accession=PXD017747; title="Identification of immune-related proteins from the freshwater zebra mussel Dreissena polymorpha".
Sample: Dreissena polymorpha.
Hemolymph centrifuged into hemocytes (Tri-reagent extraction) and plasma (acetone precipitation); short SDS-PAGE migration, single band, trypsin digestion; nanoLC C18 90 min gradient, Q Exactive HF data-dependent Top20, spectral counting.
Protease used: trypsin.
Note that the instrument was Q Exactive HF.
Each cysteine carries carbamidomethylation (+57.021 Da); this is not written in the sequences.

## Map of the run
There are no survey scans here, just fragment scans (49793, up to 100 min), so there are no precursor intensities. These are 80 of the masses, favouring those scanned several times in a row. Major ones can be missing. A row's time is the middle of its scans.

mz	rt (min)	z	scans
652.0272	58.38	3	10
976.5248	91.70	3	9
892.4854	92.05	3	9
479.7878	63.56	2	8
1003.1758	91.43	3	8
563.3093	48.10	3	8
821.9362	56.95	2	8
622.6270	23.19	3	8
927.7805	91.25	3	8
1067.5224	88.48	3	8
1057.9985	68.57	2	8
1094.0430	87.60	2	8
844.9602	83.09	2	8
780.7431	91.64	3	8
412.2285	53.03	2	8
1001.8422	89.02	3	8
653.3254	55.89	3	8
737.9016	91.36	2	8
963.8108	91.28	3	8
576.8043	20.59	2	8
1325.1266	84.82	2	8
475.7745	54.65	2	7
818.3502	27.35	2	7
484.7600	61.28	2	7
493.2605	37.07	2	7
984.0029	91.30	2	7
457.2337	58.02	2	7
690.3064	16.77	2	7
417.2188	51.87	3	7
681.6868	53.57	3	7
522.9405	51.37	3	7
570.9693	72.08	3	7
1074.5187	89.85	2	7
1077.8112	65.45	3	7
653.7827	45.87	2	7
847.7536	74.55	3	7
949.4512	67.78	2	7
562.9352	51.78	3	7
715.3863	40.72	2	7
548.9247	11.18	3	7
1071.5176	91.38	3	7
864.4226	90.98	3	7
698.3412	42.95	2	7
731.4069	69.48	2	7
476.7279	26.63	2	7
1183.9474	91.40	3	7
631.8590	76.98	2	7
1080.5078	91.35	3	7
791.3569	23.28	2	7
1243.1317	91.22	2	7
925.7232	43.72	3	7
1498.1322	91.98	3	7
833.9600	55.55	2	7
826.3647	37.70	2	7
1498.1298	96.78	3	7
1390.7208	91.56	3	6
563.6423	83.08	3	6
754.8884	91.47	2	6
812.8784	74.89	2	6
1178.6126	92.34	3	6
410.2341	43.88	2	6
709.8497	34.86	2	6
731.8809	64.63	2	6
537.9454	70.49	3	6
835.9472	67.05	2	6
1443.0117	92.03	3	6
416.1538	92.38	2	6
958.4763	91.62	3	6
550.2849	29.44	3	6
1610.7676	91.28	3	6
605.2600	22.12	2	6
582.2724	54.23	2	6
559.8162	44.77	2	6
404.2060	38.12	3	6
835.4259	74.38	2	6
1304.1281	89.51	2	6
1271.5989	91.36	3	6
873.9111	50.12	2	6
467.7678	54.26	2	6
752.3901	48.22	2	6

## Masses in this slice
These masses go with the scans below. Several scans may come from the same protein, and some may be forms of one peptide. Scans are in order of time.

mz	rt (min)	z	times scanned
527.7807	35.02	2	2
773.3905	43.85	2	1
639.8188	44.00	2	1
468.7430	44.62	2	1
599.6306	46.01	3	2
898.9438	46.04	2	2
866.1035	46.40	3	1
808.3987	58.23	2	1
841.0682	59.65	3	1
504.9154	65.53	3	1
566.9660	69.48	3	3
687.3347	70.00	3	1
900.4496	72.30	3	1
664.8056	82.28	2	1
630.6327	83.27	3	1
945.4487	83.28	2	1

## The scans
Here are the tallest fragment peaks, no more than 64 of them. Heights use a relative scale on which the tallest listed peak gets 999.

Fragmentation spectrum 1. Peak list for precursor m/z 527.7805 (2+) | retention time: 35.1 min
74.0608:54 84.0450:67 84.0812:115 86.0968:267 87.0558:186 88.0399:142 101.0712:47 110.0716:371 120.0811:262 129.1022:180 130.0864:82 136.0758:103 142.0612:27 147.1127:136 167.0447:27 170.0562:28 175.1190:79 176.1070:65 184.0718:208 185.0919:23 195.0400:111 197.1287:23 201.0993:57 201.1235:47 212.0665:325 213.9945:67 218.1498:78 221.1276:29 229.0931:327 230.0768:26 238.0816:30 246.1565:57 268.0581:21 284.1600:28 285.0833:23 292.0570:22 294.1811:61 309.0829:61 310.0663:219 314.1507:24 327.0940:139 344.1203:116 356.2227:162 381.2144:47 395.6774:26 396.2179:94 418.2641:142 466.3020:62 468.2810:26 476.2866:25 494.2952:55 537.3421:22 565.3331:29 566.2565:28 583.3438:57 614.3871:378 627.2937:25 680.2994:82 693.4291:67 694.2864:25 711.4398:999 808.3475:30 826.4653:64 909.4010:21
Matches: {"NNDPPVSLAK": "very high, 99%"}
Source protein: Protein disulfide-isomerase (DPMN_114495, A0A9D4QRL5)
Fragment ions:
immonium K-NH3: 84.0812
immonium L/I: 86.0968
a1: 87.0558
immonium D: 88.0399
y1-H2O: 129.1022
y1-NH3: 130.0864
y1: 147.1127
internal PV: 197.1287
a2: 201.0993
y2-NH3: 201.1235
b2-NH3: 212.0665
y2: 218.1498
b2: 229.0931
internal ND: 230.0768
internal PVS: 284.1600
internal PPV: 294.1811
b3-NH3: 327.0940
b3: 344.1203
y7 2+: 356.2227
internal PPVS: 381.2144
y4: 418.2641
internal PVSLA: 468.2810
internal PPVSL: 494.2952
internal PPVSLA: 565.3331
y6: 614.3871
y7-H2O: 693.4291
y7: 711.4398
y8: 826.4653

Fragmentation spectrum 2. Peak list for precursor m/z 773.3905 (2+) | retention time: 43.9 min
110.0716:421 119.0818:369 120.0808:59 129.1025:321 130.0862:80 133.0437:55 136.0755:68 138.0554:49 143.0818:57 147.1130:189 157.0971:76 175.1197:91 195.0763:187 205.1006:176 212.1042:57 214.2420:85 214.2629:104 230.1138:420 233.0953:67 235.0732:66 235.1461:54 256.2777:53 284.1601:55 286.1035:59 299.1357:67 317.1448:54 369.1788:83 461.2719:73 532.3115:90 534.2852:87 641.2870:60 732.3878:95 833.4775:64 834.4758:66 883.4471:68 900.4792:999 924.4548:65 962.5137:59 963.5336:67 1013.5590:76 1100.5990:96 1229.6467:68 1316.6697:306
Matches: {"TQSESLPAAEANSLK": "very high, 99%"}
Source protein: Uncharacterized protein (DPMN_088340, A0A9D4QX75)
Fragment ions:
y1-H2O: 129.1025
y1-NH3: 130.0862
internal AA: 143.0818
y1: 147.1130
b2-H2O: 212.1042
b2: 230.1138
b3-H2O: 299.1357
b3: 317.1448
internal PAAE: 369.1788
y4: 461.2719
y5: 532.3115
y7: 732.3878
y9-NH3: 883.4471
y9: 900.4792
y10: 1013.5590
y11: 1100.5990
y12: 1229.6467
y13: 1316.6697

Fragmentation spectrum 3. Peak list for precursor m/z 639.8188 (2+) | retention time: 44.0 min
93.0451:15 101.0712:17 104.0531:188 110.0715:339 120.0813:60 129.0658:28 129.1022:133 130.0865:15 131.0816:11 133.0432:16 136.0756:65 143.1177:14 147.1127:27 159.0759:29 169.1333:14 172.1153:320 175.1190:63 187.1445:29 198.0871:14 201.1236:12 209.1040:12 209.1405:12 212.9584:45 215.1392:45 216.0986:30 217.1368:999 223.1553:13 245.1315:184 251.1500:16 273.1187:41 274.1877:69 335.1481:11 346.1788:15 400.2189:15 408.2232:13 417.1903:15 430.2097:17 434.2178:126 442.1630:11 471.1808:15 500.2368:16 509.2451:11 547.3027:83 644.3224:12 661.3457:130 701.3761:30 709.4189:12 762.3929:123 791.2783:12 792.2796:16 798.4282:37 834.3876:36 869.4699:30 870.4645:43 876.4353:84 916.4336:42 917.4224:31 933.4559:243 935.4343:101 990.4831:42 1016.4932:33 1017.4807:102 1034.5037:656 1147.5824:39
Matches: {"MITGNTNICRV": "very high, 99%"}
Source protein: Beta-glucuronidase (DPMN_007002, A0A9D4MWH5)
Fragment ions:
immonium M: 104.0531
internal TG-CO: 131.0816
immonium C(cam): 133.0432
internal TG: 159.0759
internal IT-CO: 187.1445
internal NT-H2O: 198.0871
internal IT: 215.1392
internal NT: 216.0986
a2: 217.1368
b2: 245.1315
internal TGN: 273.1187
y2: 274.1877
b3: 346.1788
y3-NH3: 417.1903
y7-NH3 2+: 430.2097
y3: 434.2178
y9-NH3 2+: 509.2451
y4: 547.3027
y5-NH3: 644.3224
y5: 661.3457
y6: 762.3929
y7: 876.4353
y8-NH3: 916.4336
y8: 933.4559
y9-H2O: 1016.4932
y9-NH3: 1017.4807
y9: 1034.5037
y10: 1147.5824

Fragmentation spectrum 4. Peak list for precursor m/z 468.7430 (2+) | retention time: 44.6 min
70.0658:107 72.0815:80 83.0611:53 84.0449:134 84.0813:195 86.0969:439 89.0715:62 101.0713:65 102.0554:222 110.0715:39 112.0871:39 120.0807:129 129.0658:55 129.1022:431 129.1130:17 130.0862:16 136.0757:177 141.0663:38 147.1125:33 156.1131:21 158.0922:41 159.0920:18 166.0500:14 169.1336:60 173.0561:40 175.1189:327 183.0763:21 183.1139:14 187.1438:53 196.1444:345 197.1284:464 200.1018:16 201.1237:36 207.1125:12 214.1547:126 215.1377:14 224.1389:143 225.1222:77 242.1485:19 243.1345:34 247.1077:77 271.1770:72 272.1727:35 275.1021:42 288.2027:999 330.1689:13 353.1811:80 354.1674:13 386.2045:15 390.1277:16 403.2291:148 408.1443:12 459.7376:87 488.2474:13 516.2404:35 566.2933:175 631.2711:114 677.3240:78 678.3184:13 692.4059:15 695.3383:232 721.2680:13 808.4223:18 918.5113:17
Matches: {"QLEYDLR": "very high, 99%"}
Source protein: Beta-glucuronidase (DPMN_007002, A0A9D4MWH5)
Fragment ions:
immonium E-H2O: 84.0449
immonium L/I: 86.0969
a1: 101.0713
immonium E: 102.0554
immonium R-NH3: 112.0871
immonium R: 129.1130
immonium Y: 136.0757
y1-NH3: 158.0922
y1: 175.1189
a2: 214.1547
internal LE-CO: 215.1377
b2-H2O: 224.1389
b2-NH3: 225.1222
b2: 242.1485
internal LE: 243.1345
y2-NH3: 271.1770
y2: 288.2027
b3-H2O: 353.1811
b3-NH3: 354.1674
y3-NH3: 386.2045
y3: 403.2291
prec-H2O 2+: 459.7376
b4-H2O: 516.2404
y4: 566.2933
b5-H2O: 631.2711
y5-H2O: 677.3240
y5: 695.3383
y6: 808.4223

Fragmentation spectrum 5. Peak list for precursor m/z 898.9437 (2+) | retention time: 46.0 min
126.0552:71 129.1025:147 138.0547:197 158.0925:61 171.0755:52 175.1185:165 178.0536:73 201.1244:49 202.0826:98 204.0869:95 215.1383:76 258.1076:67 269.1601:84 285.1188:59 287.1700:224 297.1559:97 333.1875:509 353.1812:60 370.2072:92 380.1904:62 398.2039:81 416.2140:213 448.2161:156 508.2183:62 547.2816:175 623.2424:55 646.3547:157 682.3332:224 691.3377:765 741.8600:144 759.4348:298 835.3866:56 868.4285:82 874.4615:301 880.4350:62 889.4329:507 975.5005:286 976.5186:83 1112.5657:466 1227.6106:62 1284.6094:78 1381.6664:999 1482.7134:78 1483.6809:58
Matches: {"GGSLTPGDHTDLVVDSAR": "very high, 99%"}
Source protein: Uncharacterized protein (DPMN_107573, A0A9D4QJZ5)
Fragment ions:
y1-NH3: 158.0925
y1: 175.1185
internal SL: 201.1244
b3: 202.0826
internal LT: 215.1383
b4-H2O: 297.1559
y3: 333.1875
b5-H2O: 398.2039
b5: 416.2140
y4: 448.2161
y5: 547.2816
internal PGDHTD: 623.2424
y6: 646.3547
y13-H2O 2+: 682.3332
y13 2+: 691.3377
y14 2+: 741.8600
y7: 759.4348
y8: 874.4615
y9: 975.5005
y10: 1112.5657
y12: 1284.6094
y13: 1381.6664
y14: 1482.7134

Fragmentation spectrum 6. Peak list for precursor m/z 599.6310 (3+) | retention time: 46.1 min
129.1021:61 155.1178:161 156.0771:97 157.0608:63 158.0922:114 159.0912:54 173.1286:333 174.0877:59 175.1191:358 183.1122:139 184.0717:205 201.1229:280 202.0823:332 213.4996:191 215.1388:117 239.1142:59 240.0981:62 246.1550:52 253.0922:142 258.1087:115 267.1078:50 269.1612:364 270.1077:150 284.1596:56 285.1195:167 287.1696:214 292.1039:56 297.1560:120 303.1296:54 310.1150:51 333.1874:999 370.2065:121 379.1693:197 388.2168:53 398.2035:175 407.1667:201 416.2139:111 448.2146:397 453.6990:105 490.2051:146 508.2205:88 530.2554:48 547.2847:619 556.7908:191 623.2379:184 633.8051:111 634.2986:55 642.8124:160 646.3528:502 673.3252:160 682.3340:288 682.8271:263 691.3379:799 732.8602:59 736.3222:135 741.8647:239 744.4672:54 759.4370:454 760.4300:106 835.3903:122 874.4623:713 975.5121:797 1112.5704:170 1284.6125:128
The same neutral mass as scan 5, in a different charge state and at about the same time. Shared peaks include that scan's y6, y7, y8, y9, y10, y12, y13 2+ and y14 2+.
Matches: {"GGSLTPGDHTDLVVDSAR": "very high, 99%"}
Source protein: Uncharacterized protein (DPMN_107573, A0A9D4QJZ5)
Fragment ions:
y1-NH3: 158.0922
internal SL-CO: 173.1286
a3: 174.0877
y1: 175.1191
internal SL-H2O: 183.1122
b3-H2O: 184.0717
internal SL: 201.1229
b3: 202.0823
internal LT: 215.1388
internal HT: 239.1142
y2: 246.1550
internal DH: 253.0922
internal PGD: 270.1077
b4-H2O: 297.1560
internal GDH: 310.1150
y3: 333.1874
a5: 388.2168
b5-H2O: 398.2035
internal PGDH: 407.1667
b5: 416.2139
y4: 448.2146
y5-NH3: 530.2554
y5: 547.2847
y10 2+: 556.7908
internal PGDHTD: 623.2379
y12-H2O 2+: 633.8051
y12-NH3 2+: 634.2986
y12 2+: 642.8124
y6: 646.3528
y13-H2O 2+: 682.3340
y13-NH3 2+: 682.8271
y13 2+: 691.3379
y14 2+: 741.8647
y7: 759.4370
y8: 874.4623
y9: 975.5121
y10: 1112.5704
y12: 1284.6125

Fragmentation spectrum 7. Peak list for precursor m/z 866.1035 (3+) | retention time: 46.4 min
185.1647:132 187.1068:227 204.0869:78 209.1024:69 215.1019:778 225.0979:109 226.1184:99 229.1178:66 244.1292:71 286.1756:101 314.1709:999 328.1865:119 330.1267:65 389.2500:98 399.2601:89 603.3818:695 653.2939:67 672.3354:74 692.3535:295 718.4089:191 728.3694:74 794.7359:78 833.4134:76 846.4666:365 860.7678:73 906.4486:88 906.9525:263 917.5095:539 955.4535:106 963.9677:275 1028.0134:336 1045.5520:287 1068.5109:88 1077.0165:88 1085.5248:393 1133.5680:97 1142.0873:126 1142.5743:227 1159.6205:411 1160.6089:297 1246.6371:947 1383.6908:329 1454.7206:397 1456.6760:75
Matches: {"VDVIDKDGNSVAHSNQAQDTLTIR": "very high, 99%"}
Source protein: Beta-glucuronidase (DPMN_007002, A0A9D4MWH5)
Fragment ions:
a2: 187.1068
internal AH: 209.1024
b2: 215.1019
internal HS: 225.0979
internal ID: 229.1178
internal DK: 244.1292
a3: 286.1756
b3: 314.1709
internal DVI: 328.1865
y3: 389.2500
y5: 603.3818
y12 2+: 692.3535
y6: 718.4089
y22 3+: 794.7359
y7: 846.4666
y17 2+: 906.4486
y8: 917.5095
y18-NH3 2+: 955.4535
y18 2+: 963.9677
y19 2+: 1028.0134
y9: 1045.5520
y20-NH3 2+: 1077.0165
y20 2+: 1085.5248
y21-NH3 2+: 1133.5680
y21 2+: 1142.0873
b11: 1142.5743
y10: 1159.6205
y11: 1246.6371
y12: 1383.6908
y13: 1454.7206

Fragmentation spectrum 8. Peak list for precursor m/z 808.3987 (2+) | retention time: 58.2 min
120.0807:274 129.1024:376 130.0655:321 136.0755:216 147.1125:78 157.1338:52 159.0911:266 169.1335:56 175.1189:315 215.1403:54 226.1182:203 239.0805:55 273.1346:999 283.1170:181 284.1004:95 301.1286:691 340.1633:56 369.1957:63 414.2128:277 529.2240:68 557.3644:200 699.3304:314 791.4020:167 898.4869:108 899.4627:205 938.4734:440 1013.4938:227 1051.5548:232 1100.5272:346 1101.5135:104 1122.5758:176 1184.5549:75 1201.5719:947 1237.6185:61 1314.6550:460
Matches: {"NWITSNSLGLCGHR with an M+1 precursor": "very high, 99%"}
Source protein: Protein disulfide-isomerase (DPMN_114495, A0A9D4QRL5)
Fragment ions:
immonium W: 159.0911
y1: 175.1189
internal IT: 215.1403
a2: 273.1346
b2-H2O: 283.1170
b2-NH3: 284.1004
b2: 301.1286
y3: 369.1957
b3: 414.2128
y4: 529.2240
y6: 699.3304
y9: 1013.4938
y10: 1100.5272
y11-NH3: 1184.5549
y11: 1201.5719
y12: 1314.6550

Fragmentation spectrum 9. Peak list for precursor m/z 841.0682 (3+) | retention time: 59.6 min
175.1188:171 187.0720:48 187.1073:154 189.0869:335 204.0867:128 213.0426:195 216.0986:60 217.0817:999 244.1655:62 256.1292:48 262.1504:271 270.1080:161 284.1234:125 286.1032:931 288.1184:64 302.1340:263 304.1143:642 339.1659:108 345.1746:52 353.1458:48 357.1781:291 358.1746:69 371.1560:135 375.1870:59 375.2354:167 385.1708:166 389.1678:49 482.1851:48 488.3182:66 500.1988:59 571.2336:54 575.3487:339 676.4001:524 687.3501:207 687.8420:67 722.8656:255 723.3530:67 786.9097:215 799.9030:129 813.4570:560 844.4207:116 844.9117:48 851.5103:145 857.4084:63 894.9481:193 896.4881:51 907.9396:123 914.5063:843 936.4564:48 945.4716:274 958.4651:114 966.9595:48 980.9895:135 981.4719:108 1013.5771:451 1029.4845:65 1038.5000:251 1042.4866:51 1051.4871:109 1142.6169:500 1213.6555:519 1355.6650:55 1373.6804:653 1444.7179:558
Matches: no reliable match

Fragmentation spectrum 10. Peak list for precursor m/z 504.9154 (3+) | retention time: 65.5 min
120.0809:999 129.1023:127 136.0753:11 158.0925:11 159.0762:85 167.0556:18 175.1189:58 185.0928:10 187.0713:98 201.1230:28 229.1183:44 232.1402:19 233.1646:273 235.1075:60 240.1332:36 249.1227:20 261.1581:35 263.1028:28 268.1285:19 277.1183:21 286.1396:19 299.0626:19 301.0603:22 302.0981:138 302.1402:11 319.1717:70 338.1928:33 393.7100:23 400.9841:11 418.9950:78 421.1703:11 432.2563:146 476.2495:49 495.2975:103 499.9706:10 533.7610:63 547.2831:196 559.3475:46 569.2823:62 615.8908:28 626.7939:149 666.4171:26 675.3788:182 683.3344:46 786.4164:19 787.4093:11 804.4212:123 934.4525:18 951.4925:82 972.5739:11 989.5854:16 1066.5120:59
Matches: {"FLDADFEKDISGR": "very high, 99%"}
Source protein: Nucleoside phosphorylase domain-containing protein (DPMN_077983, A0A9D3YPN7)
Fragment ions:
immonium F: 120.0809
y1-NH3: 158.0925
internal DA-CO: 159.0762
y1: 175.1189
internal DA: 187.0713
internal IS: 201.1230
internal LD: 229.1183
y2: 232.1402
a2: 233.1646
internal DF-CO: 235.1075
internal FE-CO: 249.1227
b2: 261.1581
internal DF: 263.1028
internal FE: 277.1183
internal DAD: 302.0981
y3: 319.1717
y6 2+: 338.1928
y7-H2O 2+: 393.7100
y4: 432.2563
y8 2+: 476.2495
y9 2+: 533.7610
y5: 547.2831
y10 2+: 569.2823
y11 2+: 626.7939
y6: 675.3788
y12 2+: 683.3344
y7-H2O: 786.4164
y7: 804.4212
y8: 951.4925
y9: 1066.5120

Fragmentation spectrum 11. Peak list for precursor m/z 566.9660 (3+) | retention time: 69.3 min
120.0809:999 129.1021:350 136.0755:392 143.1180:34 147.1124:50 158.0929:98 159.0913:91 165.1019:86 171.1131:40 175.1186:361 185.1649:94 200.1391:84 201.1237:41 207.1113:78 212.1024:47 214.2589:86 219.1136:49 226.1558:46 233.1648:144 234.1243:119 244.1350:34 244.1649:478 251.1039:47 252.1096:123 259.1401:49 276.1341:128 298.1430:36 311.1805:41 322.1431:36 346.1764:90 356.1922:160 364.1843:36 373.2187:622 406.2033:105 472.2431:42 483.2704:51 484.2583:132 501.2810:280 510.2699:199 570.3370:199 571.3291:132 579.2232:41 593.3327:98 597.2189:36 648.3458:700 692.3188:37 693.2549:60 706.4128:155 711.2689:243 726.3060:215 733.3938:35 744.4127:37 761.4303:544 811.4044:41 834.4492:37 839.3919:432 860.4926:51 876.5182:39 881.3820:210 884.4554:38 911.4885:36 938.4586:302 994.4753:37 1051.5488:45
Matches: {"FGYKDDIVLFQPTR": "very high, 99%"}
Source protein: Protein disulfide-isomerase (DPMN_114495, A0A9D4QRL5)
Fragment ions:
immonium F: 120.0809
immonium Y: 136.0755
y1-NH3: 158.0929
y1: 175.1186
y2-NH3: 259.1401
internal FQ: 276.1341
y3-NH3: 356.1922
y3: 373.2187
internal KDDI: 472.2431
y4-H2O: 483.2704
y4: 501.2810
y5: 648.3458
b6: 726.3060
y6: 761.4303
b7: 839.3919
y7: 860.4926
b8: 938.4586
b9: 1051.5488

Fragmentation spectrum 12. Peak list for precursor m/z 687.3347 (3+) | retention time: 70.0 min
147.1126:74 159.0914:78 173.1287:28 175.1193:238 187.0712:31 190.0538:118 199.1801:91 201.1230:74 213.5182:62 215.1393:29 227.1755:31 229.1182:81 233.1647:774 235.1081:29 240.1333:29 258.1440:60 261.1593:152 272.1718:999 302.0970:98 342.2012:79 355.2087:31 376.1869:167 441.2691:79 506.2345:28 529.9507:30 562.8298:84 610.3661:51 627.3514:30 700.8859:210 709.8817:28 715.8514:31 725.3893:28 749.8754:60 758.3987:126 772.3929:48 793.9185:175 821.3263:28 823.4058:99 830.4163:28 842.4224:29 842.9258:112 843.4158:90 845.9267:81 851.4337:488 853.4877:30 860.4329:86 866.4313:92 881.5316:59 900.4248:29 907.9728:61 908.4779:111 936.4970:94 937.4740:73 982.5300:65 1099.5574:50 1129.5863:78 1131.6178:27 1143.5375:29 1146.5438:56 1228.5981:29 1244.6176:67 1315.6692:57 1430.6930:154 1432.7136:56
Compared with scan 10, the neutral mass is about 547.26 Da heavier. Shared peaks include that scan's b2 and y1. Shifted by that mass, divided by the ion's charge: scan 10's y3 to 866.4313 (y7 here), y8 2+ to 749.8754 (y12 2+ here), y11 2+ to 900.4248 (y15 2+ here).
Matches: {"FLDADFEKDISGRIT[Phospho]PR": "high, 85%", "FLDADFEKDIS[Phospho]GRITPR": "very low, 10%"}
Source protein: Nucleoside phosphorylase domain-containing protein (DPMN_077983, A0A9D3YPN7)
Fragment ions (first sequence):
internal IS-CO: 173.1287
y1: 175.1193
internal DA: 187.0712
internal IS: 201.1230
internal LD: 229.1182
a2: 233.1647
internal EK-H2O: 240.1333
internal EK: 258.1440
b2: 261.1593
y2: 272.1718
internal DAD: 302.0970
y3-H3PO4: 355.2087
b3: 376.1869
y8-H3PO4 2+: 441.2691
y10-H3PO4 2+: 562.8298
y11-H3PO4 2+: 627.3514
y12-H3PO4 2+: 700.8859
y12 2+: 749.8754
y13-H3PO4 2+: 758.3987
y14-H3PO4 2+: 793.9185
b15-H3PO4 2+: 845.9267
y15-H3PO4 2+: 851.4337
y7: 866.4313
y8-H3PO4: 881.5316
y15 2+: 900.4248
y16-H3PO4 2+: 907.9728
y16-H3PO4 2+ isotope: 908.4779

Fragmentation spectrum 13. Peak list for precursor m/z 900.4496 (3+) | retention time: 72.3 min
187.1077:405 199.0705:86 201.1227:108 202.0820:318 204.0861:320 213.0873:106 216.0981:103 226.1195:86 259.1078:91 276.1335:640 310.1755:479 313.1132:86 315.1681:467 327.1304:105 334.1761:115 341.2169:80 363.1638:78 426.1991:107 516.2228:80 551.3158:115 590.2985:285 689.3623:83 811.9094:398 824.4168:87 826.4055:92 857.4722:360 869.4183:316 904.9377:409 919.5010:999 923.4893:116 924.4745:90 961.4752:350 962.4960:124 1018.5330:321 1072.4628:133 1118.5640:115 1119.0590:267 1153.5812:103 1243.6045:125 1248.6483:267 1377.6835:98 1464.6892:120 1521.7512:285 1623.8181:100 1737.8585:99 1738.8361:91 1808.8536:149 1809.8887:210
Matches: {"SVFQSN[Deamidated]LLADTGSETEVPRDLQYK with an M+1 precursor": "low, 50%", "SVFQSNLLADTGSETEVPRDLQYK with an M+2 precursor": "very low, 35%", "SVFQ[Deamidated]SNLLADTGSETEVPRDLQYK with an M+1 precursor": "very low, 5%"}
Source protein: Uncharacterized protein (DPMN_107573, A0A9D4QJZ5)
Fragment ions (first sequence):
b2: 187.1077
internal QS: 216.0981
internal FQ: 276.1335
y2: 310.1755
b3: 334.1761
internal FQS: 363.1638
y4: 551.3158
y11 2+: 689.3623
y14 2+: 811.9094
y15 2+: 869.4183
y16 2+: 904.9377
y7: 919.5010
y17 2+: 961.4752
y20 2+: 1119.0590
y10: 1248.6483
y11: 1377.6835
y13: 1521.7512
y15: 1737.8585
y16: 1808.8536

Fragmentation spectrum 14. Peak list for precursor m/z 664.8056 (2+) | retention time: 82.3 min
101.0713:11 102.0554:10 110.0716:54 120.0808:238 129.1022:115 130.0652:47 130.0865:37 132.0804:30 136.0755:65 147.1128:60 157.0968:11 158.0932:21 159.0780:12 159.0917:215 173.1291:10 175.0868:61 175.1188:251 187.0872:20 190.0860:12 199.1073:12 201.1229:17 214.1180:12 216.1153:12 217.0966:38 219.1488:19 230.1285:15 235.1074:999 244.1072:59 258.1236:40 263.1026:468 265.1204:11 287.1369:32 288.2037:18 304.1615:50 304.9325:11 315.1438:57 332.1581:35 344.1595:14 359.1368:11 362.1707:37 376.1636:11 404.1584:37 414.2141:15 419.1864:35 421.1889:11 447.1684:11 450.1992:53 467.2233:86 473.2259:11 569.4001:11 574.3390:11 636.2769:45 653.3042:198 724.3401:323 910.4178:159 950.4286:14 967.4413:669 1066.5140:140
Matches: {"DFVGWAWYER": "very high, 99%"}
Source protein: Beta-glucuronidase (DPMN_007002, A0A9D4MWH5)
Fragment ions:
immonium E: 102.0554
immonium F: 120.0808
internal VG-CO: 129.1022
immonium Y: 136.0755
internal VG: 157.0968
y1-NH3: 158.0932
immonium W: 159.0917
y1: 175.1188
internal WA-CO: 230.1285
a2: 235.1074
internal GW: 244.1072
internal WA: 258.1236
b2: 263.1026
y2-NH3: 287.1369
y2: 304.1615
internal GWA: 315.1438
b3-H2O: 344.1595
b3: 362.1707
internal VGWA: 414.2141
internal AWY: 421.1889
y3-NH3: 450.1992
y3: 467.2233
y4-NH3: 636.2769
y4: 653.3042
y5: 724.3401
y6: 910.4178
y7: 967.4413
y8: 1066.5140

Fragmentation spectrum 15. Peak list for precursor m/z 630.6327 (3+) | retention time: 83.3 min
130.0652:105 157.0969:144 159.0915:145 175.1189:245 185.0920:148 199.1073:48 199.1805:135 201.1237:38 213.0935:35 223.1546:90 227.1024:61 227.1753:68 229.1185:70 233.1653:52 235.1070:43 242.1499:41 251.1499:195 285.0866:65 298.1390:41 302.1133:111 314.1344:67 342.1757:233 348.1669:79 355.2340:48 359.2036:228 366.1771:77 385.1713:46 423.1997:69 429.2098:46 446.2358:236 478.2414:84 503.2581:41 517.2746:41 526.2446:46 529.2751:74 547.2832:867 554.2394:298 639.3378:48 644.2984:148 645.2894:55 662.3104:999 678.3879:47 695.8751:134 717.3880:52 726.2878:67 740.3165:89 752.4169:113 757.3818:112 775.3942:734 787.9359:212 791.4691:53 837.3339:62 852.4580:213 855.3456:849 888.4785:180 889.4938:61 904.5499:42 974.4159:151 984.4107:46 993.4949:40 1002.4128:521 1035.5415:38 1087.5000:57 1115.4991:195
Matches: {"HLDGMWDFLIDTSPSR": "very high, 99%"}
Source protein: Beta-glucuronidase (DPMN_007002, A0A9D4MWH5)
Fragment ions:
internal SP-CO: 157.0969
immonium W: 159.0915
y1: 175.1189
internal SP: 185.0920
internal LI-CO: 199.1805
internal LD-CO: 201.1237
a2: 223.1546
internal LI: 227.1753
internal LD: 229.1185
b2: 251.1499
internal WD: 302.1133
y3-NH3: 342.1757
b3-H2O: 348.1669
y3: 359.2036
b3: 366.1771
b4: 423.1997
y4-NH3: 429.2098
y4: 446.2358
a5: 526.2446
y5-H2O: 529.2751
y5: 547.2832
b5: 554.2394
y6-H2O: 644.2984
y6-NH3: 645.2894
y6: 662.3104
b6: 740.3165
y7-H2O: 757.3818
y7: 775.3942
b7-H2O: 837.3339
b7: 855.3456
y8: 888.4785
a8: 974.4159
b8-H2O: 984.4107
b8: 1002.4128
y9: 1035.5415
a9: 1087.5000
b9: 1115.4991

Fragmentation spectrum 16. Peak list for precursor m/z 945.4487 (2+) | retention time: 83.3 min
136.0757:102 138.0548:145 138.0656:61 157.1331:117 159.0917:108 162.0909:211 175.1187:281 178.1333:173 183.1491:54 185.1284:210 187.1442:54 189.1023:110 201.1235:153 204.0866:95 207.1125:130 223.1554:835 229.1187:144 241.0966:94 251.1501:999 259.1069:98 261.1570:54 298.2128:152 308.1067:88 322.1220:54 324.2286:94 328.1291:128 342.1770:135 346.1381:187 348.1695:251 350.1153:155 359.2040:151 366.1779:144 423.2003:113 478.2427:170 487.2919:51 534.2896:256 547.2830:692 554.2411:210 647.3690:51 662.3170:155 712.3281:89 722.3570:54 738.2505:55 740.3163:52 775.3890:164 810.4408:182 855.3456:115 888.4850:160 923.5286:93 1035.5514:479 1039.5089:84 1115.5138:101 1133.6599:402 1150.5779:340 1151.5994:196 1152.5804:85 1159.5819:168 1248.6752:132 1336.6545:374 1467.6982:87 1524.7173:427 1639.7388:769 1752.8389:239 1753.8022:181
The same neutral mass as scan 15, in a different charge state and at about the same time. The peaks in common include that scan's b9, y1, y3, y5, y6, y7, y8 and y9.
Matches: {"HLDGMWDFLIDTSPSR": "very high, 99%"}
Source protein: Beta-glucuronidase (DPMN_007002, A0A9D4MWH5)
Fragment ions:
immonium W: 159.0917
y1: 175.1187
internal LD-CO: 201.1235
a2: 223.1554
internal LD: 229.1187
b2: 251.1501
y3-NH3: 342.1770
b3-H2O: 348.1695
y3: 359.2040
b3: 366.1779
b4: 423.2003
y5: 547.2830
b5: 554.2411
y6: 662.3170
a6: 712.3281
b6: 740.3163
y7: 775.3890
b7: 855.3456
y8: 888.4850
y9: 1035.5514
b9: 1115.5138
y10: 1150.5779
y11: 1336.6545
y12: 1467.6982
y13: 1524.7173
y14: 1639.7388
y15: 1752.8389

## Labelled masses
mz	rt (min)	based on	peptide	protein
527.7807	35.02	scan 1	NNDPPVSLAK	Protein disulfide-isomerase (A0A9D4QRL5)
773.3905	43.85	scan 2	TQSESLPAAEANSLK	Uncharacterized protein (A0A9D4QX75)
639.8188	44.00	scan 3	MITGNTNICRV	Beta-glucuronidase (A0A9D4MWH5)
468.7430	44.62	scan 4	QLEYDLR	Beta-glucuronidase (A0A9D4MWH5)
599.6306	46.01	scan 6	GGSLTPGDHTDLVVDSAR	Uncharacterized protein (A0A9D4QJZ5)
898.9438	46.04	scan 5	GGSLTPGDHTDLVVDSAR	Uncharacterized protein (A0A9D4QJZ5)
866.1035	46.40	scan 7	VDVIDKDGNSVAHSNQAQDTLTIR	Beta-glucuronidase (A0A9D4MWH5)
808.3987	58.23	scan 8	NWITSNSLGLCGHR with an M+1 precursor	Protein disulfide-isomerase (A0A9D4QRL5)
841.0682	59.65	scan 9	unknown	-
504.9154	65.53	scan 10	FLDADFEKDISGR	Nucleoside phosphorylase domain-containing protein (A0A9D3YPN7)
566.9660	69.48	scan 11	FGYKDDIVLFQPTR	Protein disulfide-isomerase (A0A9D4QRL5)
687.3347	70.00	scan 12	FLDADFEKDISGRIT[Phospho]PR (site uncertain)	Nucleoside phosphorylase domain-containing protein (A0A9D3YPN7)
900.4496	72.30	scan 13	SVFQSN[Deamidated]LLADTGSETEVPRDLQYK with an M+1 precursor (uncertain)	Uncharacterized protein (A0A9D4QJZ5)
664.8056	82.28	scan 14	DFVGWAWYER	Beta-glucuronidase (A0A9D4MWH5)
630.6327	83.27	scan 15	HLDGMWDFLIDTSPSR	Beta-glucuronidase (A0A9D4MWH5)
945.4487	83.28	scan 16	HLDGMWDFLIDTSPSR	Beta-glucuronidase (A0A9D4MWH5)

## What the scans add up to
- Scans 1, 8 and 11: 3 peptides of Protein disulfide-isomerase (DPMN_114495, A0A9D4QRL5). These scans cover residues 65-74, 187-200 and 223-236 of its 488 residues.
- Scans 3, 4, 7, 14, 15 and 16: 5 peptides of Beta-glucuronidase (DPMN_007002, A0A9D4MWH5). These scans cover residues 45-60, 99-108, 261-284, 520-526 and 629-639 of its 639 residues.
- Scans 5, 6 and 13: 2 peptides of Uncharacterized protein (DPMN_107573, A0A9D4QJZ5). These scans cover residues 68-85 and 261-284 of its 301 residues.
- Scans 10 and 12: 2 peptides of Nucleoside phosphorylase domain-containing protein (DPMN_077983, A0A9D3YPN7). These scans cover residues 11-27 of its 323 residues.